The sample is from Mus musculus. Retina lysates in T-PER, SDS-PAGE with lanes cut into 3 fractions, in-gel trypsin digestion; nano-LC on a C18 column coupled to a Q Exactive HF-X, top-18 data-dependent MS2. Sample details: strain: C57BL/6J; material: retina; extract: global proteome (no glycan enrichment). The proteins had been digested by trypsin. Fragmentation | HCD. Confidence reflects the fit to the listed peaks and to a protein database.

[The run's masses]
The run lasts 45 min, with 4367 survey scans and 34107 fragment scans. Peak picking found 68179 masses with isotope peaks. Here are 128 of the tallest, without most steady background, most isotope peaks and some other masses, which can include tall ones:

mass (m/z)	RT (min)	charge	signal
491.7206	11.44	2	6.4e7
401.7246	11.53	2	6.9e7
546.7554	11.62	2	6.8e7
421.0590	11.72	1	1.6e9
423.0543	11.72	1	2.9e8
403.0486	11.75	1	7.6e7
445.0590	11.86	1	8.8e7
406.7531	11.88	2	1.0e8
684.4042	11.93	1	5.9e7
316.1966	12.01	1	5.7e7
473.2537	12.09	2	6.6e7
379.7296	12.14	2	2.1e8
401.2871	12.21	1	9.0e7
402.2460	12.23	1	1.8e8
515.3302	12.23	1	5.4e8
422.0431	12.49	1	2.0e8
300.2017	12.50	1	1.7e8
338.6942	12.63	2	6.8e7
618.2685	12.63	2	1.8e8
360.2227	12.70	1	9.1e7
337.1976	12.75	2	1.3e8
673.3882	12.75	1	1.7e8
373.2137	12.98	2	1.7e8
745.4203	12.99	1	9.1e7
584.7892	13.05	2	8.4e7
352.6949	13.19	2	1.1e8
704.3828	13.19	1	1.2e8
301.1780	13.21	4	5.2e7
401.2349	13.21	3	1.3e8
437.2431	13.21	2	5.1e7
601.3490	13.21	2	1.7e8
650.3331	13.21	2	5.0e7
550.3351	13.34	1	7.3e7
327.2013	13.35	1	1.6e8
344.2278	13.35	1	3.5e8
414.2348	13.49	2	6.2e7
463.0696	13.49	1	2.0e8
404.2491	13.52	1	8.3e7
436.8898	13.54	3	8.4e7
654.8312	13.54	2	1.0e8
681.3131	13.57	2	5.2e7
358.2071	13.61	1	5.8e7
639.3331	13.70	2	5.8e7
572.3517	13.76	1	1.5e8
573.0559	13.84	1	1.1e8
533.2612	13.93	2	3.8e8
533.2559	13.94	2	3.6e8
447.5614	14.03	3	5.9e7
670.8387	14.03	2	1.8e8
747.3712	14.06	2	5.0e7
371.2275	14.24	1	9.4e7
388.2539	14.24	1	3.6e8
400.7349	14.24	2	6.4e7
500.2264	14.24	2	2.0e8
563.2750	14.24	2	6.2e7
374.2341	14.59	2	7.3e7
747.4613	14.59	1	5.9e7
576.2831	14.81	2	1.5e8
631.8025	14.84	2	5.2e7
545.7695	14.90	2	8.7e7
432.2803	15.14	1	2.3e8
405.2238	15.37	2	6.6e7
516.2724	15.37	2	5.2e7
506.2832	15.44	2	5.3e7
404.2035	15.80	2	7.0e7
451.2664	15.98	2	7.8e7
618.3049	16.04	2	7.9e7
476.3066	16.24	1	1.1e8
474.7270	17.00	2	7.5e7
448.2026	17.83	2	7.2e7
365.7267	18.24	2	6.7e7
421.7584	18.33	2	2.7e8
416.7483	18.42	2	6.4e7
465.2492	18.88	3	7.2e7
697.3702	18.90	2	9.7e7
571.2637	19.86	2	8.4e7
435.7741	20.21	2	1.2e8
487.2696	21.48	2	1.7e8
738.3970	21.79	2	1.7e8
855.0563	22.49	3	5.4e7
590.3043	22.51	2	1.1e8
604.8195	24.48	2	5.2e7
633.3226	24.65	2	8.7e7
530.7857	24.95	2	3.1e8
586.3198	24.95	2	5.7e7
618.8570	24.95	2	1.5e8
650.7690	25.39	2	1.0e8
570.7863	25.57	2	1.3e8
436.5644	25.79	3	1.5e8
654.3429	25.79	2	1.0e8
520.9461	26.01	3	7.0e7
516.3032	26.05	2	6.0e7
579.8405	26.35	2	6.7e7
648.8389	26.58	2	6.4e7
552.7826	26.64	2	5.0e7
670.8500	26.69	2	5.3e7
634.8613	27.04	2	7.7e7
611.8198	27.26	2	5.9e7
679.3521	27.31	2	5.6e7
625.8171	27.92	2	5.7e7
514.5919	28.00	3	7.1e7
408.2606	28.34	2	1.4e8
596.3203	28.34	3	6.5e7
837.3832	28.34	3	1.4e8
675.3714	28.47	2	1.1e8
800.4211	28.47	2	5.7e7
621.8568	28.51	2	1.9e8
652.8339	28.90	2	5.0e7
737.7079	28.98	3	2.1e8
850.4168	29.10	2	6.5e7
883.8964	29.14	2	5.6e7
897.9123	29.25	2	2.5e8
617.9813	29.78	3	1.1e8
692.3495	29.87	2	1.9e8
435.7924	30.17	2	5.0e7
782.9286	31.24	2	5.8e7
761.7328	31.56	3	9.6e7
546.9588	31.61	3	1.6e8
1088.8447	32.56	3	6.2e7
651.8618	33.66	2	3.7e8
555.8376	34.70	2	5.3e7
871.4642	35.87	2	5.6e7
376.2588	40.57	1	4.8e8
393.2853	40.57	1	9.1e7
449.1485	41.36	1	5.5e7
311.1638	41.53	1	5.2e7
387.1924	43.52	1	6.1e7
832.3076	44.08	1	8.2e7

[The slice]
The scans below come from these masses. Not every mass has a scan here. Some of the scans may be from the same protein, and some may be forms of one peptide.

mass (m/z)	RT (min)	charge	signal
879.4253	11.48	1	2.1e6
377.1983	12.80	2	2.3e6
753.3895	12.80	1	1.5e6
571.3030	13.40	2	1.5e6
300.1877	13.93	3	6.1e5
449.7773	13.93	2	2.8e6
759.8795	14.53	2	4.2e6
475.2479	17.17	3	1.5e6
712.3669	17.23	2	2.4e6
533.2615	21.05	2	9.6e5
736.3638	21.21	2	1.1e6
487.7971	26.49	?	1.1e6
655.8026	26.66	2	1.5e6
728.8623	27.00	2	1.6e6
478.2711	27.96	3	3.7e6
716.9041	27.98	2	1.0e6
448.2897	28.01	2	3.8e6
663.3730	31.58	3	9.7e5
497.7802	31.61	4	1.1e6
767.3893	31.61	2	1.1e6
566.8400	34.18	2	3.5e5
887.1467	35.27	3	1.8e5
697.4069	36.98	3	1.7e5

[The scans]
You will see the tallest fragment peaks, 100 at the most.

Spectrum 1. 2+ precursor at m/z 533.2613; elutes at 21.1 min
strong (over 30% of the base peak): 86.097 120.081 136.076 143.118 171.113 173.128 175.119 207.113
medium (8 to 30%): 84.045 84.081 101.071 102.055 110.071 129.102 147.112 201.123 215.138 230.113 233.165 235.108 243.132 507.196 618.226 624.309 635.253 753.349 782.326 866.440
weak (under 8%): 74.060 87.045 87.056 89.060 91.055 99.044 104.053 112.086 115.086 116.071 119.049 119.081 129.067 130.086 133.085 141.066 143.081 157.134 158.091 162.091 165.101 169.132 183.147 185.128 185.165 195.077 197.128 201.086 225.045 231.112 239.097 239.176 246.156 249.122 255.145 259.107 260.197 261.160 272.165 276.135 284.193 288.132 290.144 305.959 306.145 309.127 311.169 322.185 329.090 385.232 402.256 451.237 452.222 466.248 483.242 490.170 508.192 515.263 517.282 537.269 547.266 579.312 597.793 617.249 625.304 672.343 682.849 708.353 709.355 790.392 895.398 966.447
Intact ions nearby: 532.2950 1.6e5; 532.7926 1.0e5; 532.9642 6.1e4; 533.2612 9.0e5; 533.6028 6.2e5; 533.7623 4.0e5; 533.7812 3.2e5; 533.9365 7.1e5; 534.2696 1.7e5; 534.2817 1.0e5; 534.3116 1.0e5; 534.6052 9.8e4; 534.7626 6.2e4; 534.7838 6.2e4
Top hit: VALFQGC[+57.0215]DR - confident
Protein: Cyclic nucleotide-gated channel beta-1 (Cngb1, E1AZ71)
Peak assignments: 84.045 (imm(Q-NH3)); 86.097 (imm(L/I)); 101.071 (imm(Q)); 112.086 (imm(R-NH3)); 120.081 (imm(F)); 143.118 (a2); 158.091 (y1-NH3); 171.113 (b2); 175.119 (y1); 284.193 (b3); 290.144 (y2); 309.127 (y5-H2O++); 490.170 (y4-NH3); 507.196 (y4); 617.249 (y5-H2O); 618.226 (y5-NH3); 635.253 (y5); 782.326 (y6); 895.398 (y7); 966.447 (y8)

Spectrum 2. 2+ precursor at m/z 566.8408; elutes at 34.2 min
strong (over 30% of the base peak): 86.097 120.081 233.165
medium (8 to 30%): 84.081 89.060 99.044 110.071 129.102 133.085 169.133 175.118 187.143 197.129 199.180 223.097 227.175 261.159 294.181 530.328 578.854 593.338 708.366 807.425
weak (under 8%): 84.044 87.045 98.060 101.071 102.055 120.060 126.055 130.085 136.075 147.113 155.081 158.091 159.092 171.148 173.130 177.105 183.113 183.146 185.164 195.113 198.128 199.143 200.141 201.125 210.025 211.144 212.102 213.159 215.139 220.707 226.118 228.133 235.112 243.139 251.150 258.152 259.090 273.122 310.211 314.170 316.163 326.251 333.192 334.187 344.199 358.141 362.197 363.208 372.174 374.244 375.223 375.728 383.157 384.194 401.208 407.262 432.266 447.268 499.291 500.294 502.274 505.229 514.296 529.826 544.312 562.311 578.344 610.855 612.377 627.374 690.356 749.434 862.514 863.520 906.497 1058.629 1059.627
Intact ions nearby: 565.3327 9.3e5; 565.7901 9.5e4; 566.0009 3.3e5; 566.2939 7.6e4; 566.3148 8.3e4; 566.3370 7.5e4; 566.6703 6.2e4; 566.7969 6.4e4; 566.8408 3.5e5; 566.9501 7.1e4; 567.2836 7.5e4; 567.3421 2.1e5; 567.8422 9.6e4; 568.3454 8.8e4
Top hit: ILVVDFLTGR - confident
Protein: DNA repair endonuclease XPF (Ercc4, Q9QZD4)
Peak assignments: 86.097 (imm(L/I)); 120.081 (imm(F)); 158.091 (y1-NH3); 171.148 (internal VV-CO); 175.118 (y1); 185.164 (internal LV-CO); 187.143 (internal LT-CO); 197.129 (internal LT-H2O); 199.143 (internal VV); 199.180 (a2); 213.159 (internal LV); 215.139 (internal LT); 227.175 (b2); 233.165 (internal FL-CO); 261.159 (internal FL); 314.170 (internal VVD); 316.163 (y3-NH3); 593.338 (y5); 690.356 (y6-H2O); 708.366 (y6); 807.425 (y7); 906.497 (y8)

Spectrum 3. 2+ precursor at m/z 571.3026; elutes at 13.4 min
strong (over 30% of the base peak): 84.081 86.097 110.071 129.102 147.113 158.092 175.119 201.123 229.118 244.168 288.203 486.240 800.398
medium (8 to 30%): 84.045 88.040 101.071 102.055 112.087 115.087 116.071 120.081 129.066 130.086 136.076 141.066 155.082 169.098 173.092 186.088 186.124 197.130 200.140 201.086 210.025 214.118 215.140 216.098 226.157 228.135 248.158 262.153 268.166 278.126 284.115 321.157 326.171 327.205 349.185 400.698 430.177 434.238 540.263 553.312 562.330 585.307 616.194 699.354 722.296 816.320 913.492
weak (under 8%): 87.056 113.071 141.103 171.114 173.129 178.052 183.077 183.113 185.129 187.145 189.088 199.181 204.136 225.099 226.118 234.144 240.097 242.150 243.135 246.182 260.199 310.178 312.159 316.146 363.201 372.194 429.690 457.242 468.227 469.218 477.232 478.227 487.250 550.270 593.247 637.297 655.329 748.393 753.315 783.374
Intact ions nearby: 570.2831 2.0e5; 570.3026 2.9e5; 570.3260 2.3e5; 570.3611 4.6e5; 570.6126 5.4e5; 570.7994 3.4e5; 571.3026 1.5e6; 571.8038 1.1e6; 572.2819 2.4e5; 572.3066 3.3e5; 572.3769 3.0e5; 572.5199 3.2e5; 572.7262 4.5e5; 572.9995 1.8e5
Top hit: VEITNVHSSR - confident
Protein: Tudor domain-containing protein 7 (Tdrd7, Q8K1H1)
Peak assignments: 84.045 (imm(E-H2O)); 86.097 (imm(L/I)); 87.056 (imm(N)); 102.055 (imm(E)); 110.071 (imm(H)); 112.087 (imm(R-NH3)); 158.092 (y1-NH3); 175.119 (y1); 201.123 (a2); 229.118 (b2); 262.153 (y2); 349.185 (y3); 400.698 (y7++); 457.242 (y8++); 468.227 (y4-H2O); 469.218 (y4-NH3); 486.240 (y4); 540.263 (b5-NH3); 585.307 (y5); 699.354 (y6); 783.374 (y7-NH3); 800.398 (y7); 913.492 (y8)

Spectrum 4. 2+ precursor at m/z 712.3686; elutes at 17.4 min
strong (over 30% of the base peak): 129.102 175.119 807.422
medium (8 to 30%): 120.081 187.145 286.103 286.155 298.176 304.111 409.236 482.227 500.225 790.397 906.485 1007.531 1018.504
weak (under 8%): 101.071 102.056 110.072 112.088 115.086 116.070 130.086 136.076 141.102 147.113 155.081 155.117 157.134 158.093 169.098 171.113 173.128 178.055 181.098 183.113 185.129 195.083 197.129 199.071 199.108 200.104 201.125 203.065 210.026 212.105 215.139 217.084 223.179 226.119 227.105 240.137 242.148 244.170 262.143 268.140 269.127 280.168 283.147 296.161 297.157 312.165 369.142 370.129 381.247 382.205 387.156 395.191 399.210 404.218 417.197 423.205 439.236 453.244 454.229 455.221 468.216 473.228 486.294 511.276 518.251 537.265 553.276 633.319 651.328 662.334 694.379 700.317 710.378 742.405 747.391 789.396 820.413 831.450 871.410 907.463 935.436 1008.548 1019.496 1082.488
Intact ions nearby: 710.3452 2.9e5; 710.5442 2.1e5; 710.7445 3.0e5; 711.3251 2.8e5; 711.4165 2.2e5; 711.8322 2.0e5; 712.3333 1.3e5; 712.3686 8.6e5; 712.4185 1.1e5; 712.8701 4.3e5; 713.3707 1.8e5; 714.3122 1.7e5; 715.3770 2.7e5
Top hit: SDTLTVPGAAAAGHR - confident
Protein: Cyclic nucleotide-gated channel beta-1 (Cngb1, E1AZ71)
Peak assignments: 110.072 (imm(H)); 112.088 (imm(R-NH3)); 158.093 (y1-NH3); 175.119 (y1); 200.104 (internal GAA); 203.065 (b2); 226.119 (internal PGA); 280.168 (internal TVP-H2O); 286.103 (b3-H2O); 297.157 (internal PGAA); 298.176 (internal TVP); 304.111 (b3); 404.218 (y9++); 417.197 (b4); 423.205 (y4-NH3); 511.276 (y5); 518.251 (b5); 710.378 (y8); 790.397 (y9-NH3); 807.422 (y9); 906.485 (y10); 1007.531 (y11)

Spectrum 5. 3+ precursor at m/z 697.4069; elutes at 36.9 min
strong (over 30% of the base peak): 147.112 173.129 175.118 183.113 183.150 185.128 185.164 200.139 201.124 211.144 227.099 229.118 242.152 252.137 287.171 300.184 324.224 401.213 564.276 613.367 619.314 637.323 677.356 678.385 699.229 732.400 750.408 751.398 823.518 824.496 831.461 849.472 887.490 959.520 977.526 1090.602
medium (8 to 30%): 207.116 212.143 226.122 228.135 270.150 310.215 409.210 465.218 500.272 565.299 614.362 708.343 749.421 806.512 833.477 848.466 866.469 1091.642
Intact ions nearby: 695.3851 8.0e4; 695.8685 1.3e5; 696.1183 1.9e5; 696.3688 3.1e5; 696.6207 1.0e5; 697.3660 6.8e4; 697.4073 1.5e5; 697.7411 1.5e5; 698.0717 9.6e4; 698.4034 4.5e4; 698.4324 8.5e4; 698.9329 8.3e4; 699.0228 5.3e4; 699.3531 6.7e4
Top hit: EVLASHLVQLIPILVNGM[+15.9949]K - confident
Protein: Transportin-2 (Tnpo2, Q99LG2)
Peak assignments: 147.112 (y1); 201.124 (a2); 229.118 (b2); 287.171 (y3-CH4SO); 324.224 (internal LIP); 401.213 (y4-CH4SO); 465.218 (y4); 500.272 (b5); 564.276 (y5); 619.314 (b6-H2O); 637.323 (b6); 677.356 (y6); 732.400 (b7-H2O); 750.408 (b7); 831.461 (b8-H2O); 849.472 (b8); 887.490 (y8); 959.520 (b9-H2O); 977.526 (b9); 1090.602 (b10)

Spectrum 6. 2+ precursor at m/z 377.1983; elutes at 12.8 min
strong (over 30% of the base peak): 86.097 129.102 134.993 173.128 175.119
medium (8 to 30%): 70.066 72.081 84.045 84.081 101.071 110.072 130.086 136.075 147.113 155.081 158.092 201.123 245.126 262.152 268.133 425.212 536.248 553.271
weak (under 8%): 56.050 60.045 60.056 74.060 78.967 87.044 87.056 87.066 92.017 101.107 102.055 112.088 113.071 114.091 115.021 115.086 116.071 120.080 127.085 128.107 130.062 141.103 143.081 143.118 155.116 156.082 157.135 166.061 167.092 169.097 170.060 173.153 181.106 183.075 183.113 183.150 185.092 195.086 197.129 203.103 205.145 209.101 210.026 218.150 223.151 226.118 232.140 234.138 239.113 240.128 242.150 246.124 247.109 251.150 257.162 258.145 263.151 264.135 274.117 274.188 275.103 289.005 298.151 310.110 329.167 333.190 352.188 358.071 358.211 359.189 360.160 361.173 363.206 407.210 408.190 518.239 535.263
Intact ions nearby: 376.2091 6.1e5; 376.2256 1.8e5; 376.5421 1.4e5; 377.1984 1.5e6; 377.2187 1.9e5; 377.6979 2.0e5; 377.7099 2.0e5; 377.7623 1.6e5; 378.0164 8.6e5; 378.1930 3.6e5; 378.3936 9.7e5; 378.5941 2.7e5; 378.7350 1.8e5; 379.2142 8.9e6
Top hit: LSAGYSR - probable
Protein: Epithelial sodium channel subunit alpha (Scnn1a, Q61180)
Peak assignments: 60.045 (imm(S)); 86.097 (imm(L/I)); 112.088 (imm(R-NH3)); 136.075 (imm(Y)); 158.092 (y1-NH3); 173.128 (a2); 175.119 (y1); 183.113 (b2-H2O); 201.123 (b2); 245.126 (y2-NH3); 262.152 (y2); 268.133 (y5-H2O++); 408.190 (y3-NH3); 425.212 (y3); 535.263 (y5-H2O); 536.248 (y5-NH3); 553.271 (y5)

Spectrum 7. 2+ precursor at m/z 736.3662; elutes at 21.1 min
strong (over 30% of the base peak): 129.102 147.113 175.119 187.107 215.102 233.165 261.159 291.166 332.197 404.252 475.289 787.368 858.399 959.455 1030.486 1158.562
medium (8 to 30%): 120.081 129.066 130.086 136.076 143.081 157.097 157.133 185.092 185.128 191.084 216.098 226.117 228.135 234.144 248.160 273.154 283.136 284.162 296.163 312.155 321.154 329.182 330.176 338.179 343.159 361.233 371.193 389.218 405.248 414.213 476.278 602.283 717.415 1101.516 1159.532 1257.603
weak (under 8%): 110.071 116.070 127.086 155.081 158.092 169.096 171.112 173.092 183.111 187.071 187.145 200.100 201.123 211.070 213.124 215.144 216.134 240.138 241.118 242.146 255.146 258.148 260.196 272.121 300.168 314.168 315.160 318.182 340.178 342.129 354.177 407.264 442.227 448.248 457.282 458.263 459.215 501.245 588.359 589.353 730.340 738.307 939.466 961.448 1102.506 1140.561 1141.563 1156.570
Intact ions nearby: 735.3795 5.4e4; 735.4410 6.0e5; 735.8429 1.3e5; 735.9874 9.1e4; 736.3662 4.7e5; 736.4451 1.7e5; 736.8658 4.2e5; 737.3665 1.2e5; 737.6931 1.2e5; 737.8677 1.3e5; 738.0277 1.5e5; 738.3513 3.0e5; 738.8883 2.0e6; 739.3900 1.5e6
Top hit: DVVGAATAGQTYYR - confident
Protein: Cyclic nucleotide-gated channel beta-1 (Cngb1, E1AZ71)
Peak assignments: 136.076 (imm(Y)); 158.092 (y1-NH3); 175.119 (y1); 187.107 (a2); 200.100 (internal GAA); 215.102 (b2); 228.135 (internal VGA); 296.163 (b3-H2O); 314.168 (b3); 321.154 (y2-NH3); 338.179 (y2); 371.193 (b4); 442.227 (b5); 501.245 (y3); 602.283 (y4); 730.340 (y5); 787.368 (y6); 858.399 (y7); 959.455 (y8); 1030.486 (y9); 1101.516 (y10); 1140.561 (y11-H2O); 1141.563 (y11-H2O isotope); 1158.562 (y11); 1257.603 (y12)

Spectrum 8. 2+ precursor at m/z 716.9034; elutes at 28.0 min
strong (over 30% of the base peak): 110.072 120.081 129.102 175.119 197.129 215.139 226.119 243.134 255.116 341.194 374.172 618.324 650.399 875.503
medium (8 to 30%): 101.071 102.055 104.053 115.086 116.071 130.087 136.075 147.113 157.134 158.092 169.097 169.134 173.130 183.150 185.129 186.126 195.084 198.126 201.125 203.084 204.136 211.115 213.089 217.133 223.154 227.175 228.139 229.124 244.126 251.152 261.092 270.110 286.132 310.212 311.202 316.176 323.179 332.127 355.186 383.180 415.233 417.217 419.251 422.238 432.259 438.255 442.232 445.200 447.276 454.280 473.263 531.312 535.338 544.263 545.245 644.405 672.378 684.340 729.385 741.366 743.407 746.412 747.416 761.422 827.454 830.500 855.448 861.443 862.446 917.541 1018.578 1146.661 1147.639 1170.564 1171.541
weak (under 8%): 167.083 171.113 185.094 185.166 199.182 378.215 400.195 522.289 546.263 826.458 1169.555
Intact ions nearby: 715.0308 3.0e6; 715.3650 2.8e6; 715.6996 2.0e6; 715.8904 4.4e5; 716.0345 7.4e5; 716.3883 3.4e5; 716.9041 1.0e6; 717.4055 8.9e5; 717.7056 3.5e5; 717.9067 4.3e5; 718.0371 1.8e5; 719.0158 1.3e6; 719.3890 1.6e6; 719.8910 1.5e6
Top hit: LEMALPQPVLHGK - confident
Protein: Cyclic nucleotide-gated channel beta-1 (Cngb1, E1AZ71)
Peak assignments: 101.071 (imm(Q)); 102.055 (imm(E)); 104.053 (imm(M)); 110.072 (imm(H)); 129.102 (y1-H2O); 130.087 (y1-NH3); 147.113 (y1); 204.136 (y2); 215.139 (a2); 243.134 (b2); 310.212 (internal PVL); 332.127 (internal EMA); 341.194 (y3); 374.172 (b3); 422.238 (internal PQPV); 438.255 (y8++); 454.280 (y4); 650.399 (y6); 761.422 (y7-NH3); 862.446 (b8-H2O); 875.503 (y8)

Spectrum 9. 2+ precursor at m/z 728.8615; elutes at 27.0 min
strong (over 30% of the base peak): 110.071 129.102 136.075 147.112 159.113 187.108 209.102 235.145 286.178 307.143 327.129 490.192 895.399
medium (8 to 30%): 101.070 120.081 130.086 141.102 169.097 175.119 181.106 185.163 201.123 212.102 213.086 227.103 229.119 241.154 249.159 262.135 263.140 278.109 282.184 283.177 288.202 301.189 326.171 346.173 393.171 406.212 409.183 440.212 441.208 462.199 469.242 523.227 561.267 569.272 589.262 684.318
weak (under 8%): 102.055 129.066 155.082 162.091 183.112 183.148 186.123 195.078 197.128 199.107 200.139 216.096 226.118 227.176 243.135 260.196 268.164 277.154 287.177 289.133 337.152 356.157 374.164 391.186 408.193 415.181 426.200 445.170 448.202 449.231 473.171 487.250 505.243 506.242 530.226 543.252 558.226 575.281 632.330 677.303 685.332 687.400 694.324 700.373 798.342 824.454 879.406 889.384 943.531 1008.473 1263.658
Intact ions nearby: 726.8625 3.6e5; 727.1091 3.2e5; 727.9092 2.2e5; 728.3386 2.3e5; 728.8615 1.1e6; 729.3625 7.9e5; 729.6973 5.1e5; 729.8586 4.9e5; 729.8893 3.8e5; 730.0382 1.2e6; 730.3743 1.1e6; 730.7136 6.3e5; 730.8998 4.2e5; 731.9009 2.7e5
Top hit: SVVYLPNDYVC[+57.0215]K - confident
Protein: Cyclic nucleotide-gated channel beta-1 (Cngb1, E1AZ71)
Peak assignments: 129.102 (y1-H2O); 130.086 (y1-NH3); 136.075 (imm(Y)); 147.112 (y1); 159.113 (a2); 169.097 (b2-H2O); 187.108 (b2); 268.164 (b3-H2O); 286.178 (b3); 289.133 (y2-H2O); 307.143 (y2); 327.129 (internal PND); 406.212 (y3); 440.212 (internal LPND); 448.202 (y7++); 449.231 (b4); 490.192 (internal PNDY); 569.272 (y4); 589.262 (internal PNDYV); 798.342 (y6); 895.399 (y7); 1008.473 (y8)

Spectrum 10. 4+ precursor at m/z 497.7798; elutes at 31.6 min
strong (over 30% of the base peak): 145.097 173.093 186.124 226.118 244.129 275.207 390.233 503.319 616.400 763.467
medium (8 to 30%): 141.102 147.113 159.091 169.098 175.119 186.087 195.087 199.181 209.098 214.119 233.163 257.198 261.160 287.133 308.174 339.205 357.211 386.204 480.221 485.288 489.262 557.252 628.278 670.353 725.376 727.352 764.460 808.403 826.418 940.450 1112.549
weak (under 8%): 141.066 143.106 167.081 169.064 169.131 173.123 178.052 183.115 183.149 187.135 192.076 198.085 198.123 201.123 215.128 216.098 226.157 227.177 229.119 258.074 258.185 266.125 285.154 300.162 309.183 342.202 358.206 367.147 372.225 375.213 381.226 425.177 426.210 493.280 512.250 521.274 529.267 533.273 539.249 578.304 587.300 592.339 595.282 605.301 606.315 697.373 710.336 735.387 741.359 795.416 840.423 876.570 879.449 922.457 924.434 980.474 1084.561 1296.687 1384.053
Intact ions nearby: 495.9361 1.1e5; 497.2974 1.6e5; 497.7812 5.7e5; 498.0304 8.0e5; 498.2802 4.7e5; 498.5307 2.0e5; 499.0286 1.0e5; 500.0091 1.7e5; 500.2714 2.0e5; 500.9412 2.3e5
Top hit: TANVVAHGFTNLFILDKK - confident
Protein: Cyclic nucleotide-gated channel beta-1 (Cngb1, E1AZ71)
Peak assignments: 145.097 (a2); 147.113 (y1); 173.093 (b2); 257.198 (y2-H2O); 258.185 (y2-NH3); 266.125 (internal AHG); 275.207 (y2); 285.154 (internal ANV); 287.133 (b3); 308.174 (internal VAH); 342.202 (internal ILD); 357.211 (internal LDK); 358.206 (a4); 372.225 (y3-H2O); 386.204 (b4); 390.233 (y3); 493.280 (p-H2O++++); 503.319 (y4); 616.400 (y5); 763.467 (y6); 876.570 (y7); 879.449 (b9-H2O); 1084.561 (a11); 1112.549 (b11)

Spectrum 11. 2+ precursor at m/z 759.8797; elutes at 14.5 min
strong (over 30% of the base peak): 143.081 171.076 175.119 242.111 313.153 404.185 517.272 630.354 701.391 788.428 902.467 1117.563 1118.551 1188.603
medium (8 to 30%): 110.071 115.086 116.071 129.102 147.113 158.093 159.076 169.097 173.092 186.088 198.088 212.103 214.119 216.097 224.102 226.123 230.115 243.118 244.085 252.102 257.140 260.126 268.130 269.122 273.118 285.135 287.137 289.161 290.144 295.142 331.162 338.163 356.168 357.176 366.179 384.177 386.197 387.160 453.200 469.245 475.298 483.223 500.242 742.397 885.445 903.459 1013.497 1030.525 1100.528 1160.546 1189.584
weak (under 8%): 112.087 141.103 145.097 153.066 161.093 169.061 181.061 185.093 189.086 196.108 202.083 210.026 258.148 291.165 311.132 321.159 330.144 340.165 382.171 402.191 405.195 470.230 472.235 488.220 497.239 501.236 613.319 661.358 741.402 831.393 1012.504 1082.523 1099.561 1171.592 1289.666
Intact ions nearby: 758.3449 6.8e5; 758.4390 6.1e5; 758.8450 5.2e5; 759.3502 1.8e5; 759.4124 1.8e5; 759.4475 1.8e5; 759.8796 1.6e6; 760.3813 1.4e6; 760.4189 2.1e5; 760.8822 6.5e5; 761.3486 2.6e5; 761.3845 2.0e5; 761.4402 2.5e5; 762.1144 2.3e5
Top hit: AASTASQNSAIINDR - confident
Protein: Cyclic nucleotide-gated channel beta-1 (Cngb1, E1AZ71)
Peak assignments: 112.087 (imm(R-NH3)); 115.086 (a2); 143.081 (b2); 145.097 (internal TA-CO); 158.093 (y1-NH3); 159.076 (internal AS); 161.093 (internal ST-CO); 171.076 (internal ST-H2O); 173.092 (internal TA); 175.119 (y1); 189.086 (internal ST); 198.088 (internal SQ-H2O); 202.083 (internal NS); 212.103 (b3-H2O); 216.097 (internal SQ); 230.115 (b3); 242.111 (internal AST-H2O); 260.126 (internal AST); 269.122 (internal ASQ-H2O); 273.118 (y2-NH3); 287.137 (internal ASQ); 290.144 (y2); 313.153 (b4-H2O); 331.162 (b4); 386.197 (y7-NH3++); 387.160 (y3-NH3); 402.191 (b5); 404.185 (y3); 500.242 (y4-NH3); 517.272 (y4); 613.319 (y5-NH3); 630.354 (y5); 701.391 (y6); 788.428 (y7); 885.445 (y8-NH3); 902.467 (y8); 1012.504 (y9-H2O); 1013.497 (y9-NH3); 1030.525 (y9); 1099.561 (y10-H2O); 1100.528 (y10-NH3); 1117.563 (y10); 1171.592 (y11-NH3); 1188.603 (y11); 1289.666 (y12)

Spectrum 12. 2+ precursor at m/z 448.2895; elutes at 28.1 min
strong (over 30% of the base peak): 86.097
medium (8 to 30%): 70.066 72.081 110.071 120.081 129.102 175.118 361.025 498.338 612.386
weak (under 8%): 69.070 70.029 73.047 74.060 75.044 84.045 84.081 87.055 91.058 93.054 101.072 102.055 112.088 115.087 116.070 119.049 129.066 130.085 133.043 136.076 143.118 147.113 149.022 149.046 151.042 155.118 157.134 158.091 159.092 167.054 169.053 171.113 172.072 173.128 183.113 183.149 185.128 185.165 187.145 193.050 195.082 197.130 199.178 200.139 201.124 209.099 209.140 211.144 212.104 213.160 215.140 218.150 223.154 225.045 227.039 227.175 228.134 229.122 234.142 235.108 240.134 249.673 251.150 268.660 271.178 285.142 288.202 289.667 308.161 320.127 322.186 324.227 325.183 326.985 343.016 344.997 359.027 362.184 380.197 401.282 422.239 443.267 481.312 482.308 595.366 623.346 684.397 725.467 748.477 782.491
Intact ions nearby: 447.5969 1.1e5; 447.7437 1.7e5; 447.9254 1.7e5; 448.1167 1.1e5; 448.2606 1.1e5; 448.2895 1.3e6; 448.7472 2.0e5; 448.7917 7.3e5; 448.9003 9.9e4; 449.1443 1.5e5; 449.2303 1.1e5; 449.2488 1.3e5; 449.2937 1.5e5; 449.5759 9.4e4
Top hit: LGINPLLR - confident
Protein: Cyclic nucleotide-gated channel beta-1 (Cngb1, E1AZ71)
Peak assignments: 70.066 (imm(P)); 86.097 (imm(L/I)); 87.055 (imm(N)); 112.088 (imm(R-NH3)); 143.118 (a2); 158.091 (y1-NH3); 171.113 (b2); 175.118 (y1); 183.149 (internal PL-CO); 199.178 (internal LL-CO); 200.139 (internal IN-CO); 211.144 (internal PL); 212.104 (internal NP); 227.175 (internal LL); 228.134 (internal IN); 249.673 (y4++); 271.178 (y2-NH3); 288.202 (y2); 324.227 (internal PLL); 325.183 (internal INP); 401.282 (y3); 481.312 (y4-NH3); 498.338 (y4); 612.386 (y5); 725.467 (y6); 782.491 (y7)

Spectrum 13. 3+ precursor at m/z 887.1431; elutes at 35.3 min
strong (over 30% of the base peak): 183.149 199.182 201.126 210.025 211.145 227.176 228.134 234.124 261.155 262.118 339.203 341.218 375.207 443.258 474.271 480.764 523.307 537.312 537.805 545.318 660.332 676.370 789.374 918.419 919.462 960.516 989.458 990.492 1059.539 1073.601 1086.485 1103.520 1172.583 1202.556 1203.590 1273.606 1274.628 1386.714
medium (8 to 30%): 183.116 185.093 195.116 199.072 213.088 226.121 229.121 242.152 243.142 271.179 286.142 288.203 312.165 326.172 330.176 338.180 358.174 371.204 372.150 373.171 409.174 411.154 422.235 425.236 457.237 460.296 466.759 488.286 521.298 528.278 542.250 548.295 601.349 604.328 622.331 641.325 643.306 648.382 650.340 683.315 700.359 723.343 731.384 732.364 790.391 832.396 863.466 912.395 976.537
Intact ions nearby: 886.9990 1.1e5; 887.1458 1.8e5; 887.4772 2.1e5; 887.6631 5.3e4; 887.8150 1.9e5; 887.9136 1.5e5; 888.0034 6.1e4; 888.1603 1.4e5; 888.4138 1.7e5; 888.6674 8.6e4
Top hit: VTPIQTVHVGQLLAVNAEEDAWLR - probable
Protein: Tudor domain-containing protein 7 (Tdrd7, Q8K1H1)
Peak assignments: 183.116 (b2-H2O); 201.126 (b2); 271.179 (y2-NH3); 288.203 (y2); 338.180 (internal TVH); 339.203 (internal PIQ); 371.204 (internal AWL); 488.286 (b9++); 545.318 (y4); 789.374 (y6); 918.419 (y7); 989.458 (y8); 1086.485 (y9-NH3); 1103.520 (y9); 1202.556 (y10); 1273.606 (y11); 1386.714 (y12)

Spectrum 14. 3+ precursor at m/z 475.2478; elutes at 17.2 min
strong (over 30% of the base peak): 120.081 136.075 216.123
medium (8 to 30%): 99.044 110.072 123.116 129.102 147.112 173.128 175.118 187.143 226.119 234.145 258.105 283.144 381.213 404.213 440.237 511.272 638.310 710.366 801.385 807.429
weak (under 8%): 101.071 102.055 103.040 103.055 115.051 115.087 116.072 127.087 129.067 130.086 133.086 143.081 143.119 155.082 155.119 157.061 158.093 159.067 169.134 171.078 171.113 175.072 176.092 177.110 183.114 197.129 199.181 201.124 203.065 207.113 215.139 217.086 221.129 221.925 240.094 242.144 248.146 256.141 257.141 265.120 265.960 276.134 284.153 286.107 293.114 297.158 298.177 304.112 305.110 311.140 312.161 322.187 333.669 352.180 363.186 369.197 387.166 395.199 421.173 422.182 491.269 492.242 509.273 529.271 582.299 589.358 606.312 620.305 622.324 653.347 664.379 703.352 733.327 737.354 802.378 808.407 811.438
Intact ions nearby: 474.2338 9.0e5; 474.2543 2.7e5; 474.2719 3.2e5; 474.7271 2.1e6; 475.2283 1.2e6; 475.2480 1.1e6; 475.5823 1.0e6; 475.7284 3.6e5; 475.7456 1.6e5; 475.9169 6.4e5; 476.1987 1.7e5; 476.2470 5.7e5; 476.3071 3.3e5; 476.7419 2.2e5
The same neutral mass as scan 4, in a different charge state and at about the same time. Recurring here: scan 4's b2, b3, y1, y5, y8, y9 and y9++.
Top hit: SDTLTVPGAAAAGHR - confident
Protein: Cyclic nucleotide-gated channel beta-1 (Cngb1, E1AZ71)
Peak assignments: 110.072 (imm(H)); 158.093 (y1-NH3); 175.072 (a2); 175.118 (y1); 203.065 (b2); 256.141 (y5++); 283.144 (y6-NH3++); 286.107 (b3-H2O); 304.112 (b3); 369.197 (y3); 404.213 (y9++); 440.237 (y4); 511.272 (y5); 582.299 (y6); 653.347 (y7); 710.366 (y8); 807.429 (y9)

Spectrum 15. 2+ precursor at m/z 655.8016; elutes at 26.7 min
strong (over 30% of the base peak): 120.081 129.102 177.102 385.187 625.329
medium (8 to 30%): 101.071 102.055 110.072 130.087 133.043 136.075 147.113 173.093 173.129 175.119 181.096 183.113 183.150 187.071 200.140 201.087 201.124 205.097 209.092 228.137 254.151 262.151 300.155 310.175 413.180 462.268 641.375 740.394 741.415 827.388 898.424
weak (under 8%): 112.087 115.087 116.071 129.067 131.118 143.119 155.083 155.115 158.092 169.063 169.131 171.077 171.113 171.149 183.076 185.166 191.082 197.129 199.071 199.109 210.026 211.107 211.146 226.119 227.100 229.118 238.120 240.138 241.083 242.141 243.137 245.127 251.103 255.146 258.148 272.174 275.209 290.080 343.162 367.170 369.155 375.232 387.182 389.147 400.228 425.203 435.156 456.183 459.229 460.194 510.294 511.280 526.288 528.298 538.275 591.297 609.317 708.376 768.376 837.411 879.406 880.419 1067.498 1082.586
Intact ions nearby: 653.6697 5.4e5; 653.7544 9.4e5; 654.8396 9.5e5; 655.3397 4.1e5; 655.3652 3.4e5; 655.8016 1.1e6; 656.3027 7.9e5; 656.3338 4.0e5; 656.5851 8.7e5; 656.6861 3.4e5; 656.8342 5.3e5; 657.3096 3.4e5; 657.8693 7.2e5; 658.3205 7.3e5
Top hit: [-17.0265]-QPGFASDYSISR - confident
Protein: Tudor domain-containing protein 7 (Tdrd7, Q8K1H1)
Peak assignments: 101.071 (imm(Q)); 112.087 (imm(R-NH3)); 120.081 (imm(F)); 136.075 (imm(Y)); 158.092 (y1-NH3); 175.119 (y1); 181.096 (a2); 191.082 (b2-H2O); 209.092 (b2); 238.120 (a3); 245.127 (y2-NH3); 262.151 (y2); 375.232 (y3); 385.187 (a4); 413.180 (b4); 462.268 (y4); 625.329 (y5); 827.388 (y7); 880.419 (y8-H2O); 898.424 (y8)

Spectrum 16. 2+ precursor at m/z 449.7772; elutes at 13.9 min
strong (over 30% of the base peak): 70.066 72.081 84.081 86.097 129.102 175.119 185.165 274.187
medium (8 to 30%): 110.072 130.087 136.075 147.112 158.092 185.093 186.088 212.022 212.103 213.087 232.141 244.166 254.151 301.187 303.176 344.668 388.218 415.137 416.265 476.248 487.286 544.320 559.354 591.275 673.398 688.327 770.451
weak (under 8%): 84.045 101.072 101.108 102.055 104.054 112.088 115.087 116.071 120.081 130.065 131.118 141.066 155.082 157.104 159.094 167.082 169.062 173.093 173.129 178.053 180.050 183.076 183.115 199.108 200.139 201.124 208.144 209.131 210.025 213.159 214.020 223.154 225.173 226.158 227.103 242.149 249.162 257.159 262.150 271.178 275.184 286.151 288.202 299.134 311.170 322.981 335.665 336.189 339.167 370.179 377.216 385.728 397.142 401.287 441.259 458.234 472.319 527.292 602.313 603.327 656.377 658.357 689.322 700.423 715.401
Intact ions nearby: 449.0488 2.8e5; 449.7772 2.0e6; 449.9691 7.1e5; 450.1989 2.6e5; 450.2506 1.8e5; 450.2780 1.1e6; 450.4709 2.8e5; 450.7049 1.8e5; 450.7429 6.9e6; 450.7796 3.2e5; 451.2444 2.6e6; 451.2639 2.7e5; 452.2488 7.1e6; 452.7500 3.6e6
Top hit: KPNSALLR - confident
Protein: Tudor domain-containing protein 7 (Tdrd7, Q8K1H1)
Peak assignments: 70.066 (imm(P)); 84.081 (imm(K-NH3)); 86.097 (imm(L/I)); 101.108 (a1); 112.088 (imm(R-NH3)); 158.092 (y1-NH3); 175.119 (y1); 208.144 (b2-H2O); 209.131 (b2-NH3); 226.158 (b2); 271.178 (y2-NH3); 288.202 (y2); 299.134 (internal PNS); 377.216 (y7-NH3++); 385.728 (y7++); 401.287 (y3); 441.259 (p-NH3++); 472.319 (y4); 559.354 (y5); 656.377 (y6-NH3); 673.398 (y6); 770.451 (y7)

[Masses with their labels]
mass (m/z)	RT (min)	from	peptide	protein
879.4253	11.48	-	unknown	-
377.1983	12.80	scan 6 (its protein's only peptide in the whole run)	LSAGYSR	Scnn1a (rests on one peptide)
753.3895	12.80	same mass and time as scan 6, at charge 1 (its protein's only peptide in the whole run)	LSAGYSR	Scnn1a (rests on one peptide)
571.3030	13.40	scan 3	VEITNVHSSR	Tdrd7
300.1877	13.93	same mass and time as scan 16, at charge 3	KPNSALLR	Tdrd7
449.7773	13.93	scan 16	KPNSALLR	Tdrd7
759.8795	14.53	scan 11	AASTASQNSAIINDR	Cngb1
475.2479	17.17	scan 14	SDTLTVPGAAAAGHR	Cngb1
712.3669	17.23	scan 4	SDTLTVPGAAAAGHR	Cngb1
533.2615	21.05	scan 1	VALFQGC[+57.0215]DR	Cngb1
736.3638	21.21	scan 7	DVVGAATAGQTYYR	Cngb1
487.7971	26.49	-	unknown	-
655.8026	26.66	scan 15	[-17.0265]-QPGFASDYSISR	Tdrd7
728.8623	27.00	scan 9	SVVYLPNDYVC[+57.0215]K	Cngb1
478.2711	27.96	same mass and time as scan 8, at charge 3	LEMALPQPVLHGK	Cngb1
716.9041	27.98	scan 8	LEMALPQPVLHGK	Cngb1
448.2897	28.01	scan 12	LGINPLLR	Cngb1
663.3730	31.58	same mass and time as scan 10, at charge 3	TANVVAHGFTNLFILDKK	Cngb1
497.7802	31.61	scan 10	TANVVAHGFTNLFILDKK	Cngb1
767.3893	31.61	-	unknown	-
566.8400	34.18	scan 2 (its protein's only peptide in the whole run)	ILVVDFLTGR	Ercc4 (rests on one peptide)
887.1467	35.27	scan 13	VTPIQTVHVGQLLAVNAEEDAWLR	Tdrd7
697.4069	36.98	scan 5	EVLASHLVQLIPILVNGM[+15.9949]K	Tnpo2

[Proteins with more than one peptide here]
- Scans 1, 4, 7, 8, 9, 10, 11, 12 and 14: 8 peptides of Cyclic nucleotide-gated channel beta-1 (Cngb1, E1AZ71). These scans cover residues 290-302, 574-588, 629-643, 831-838, 957-970, 1036-1044, 1056-1067 and 1119-1136 of its 1325 residues.
- Scans 3, 13, 15 and 16: 4 peptides of Tudor domain-containing protein 7 (Tdrd7, Q8K1H1). These scans cover residues 125-144, 496-519 and 709-718 of its 1086 residues.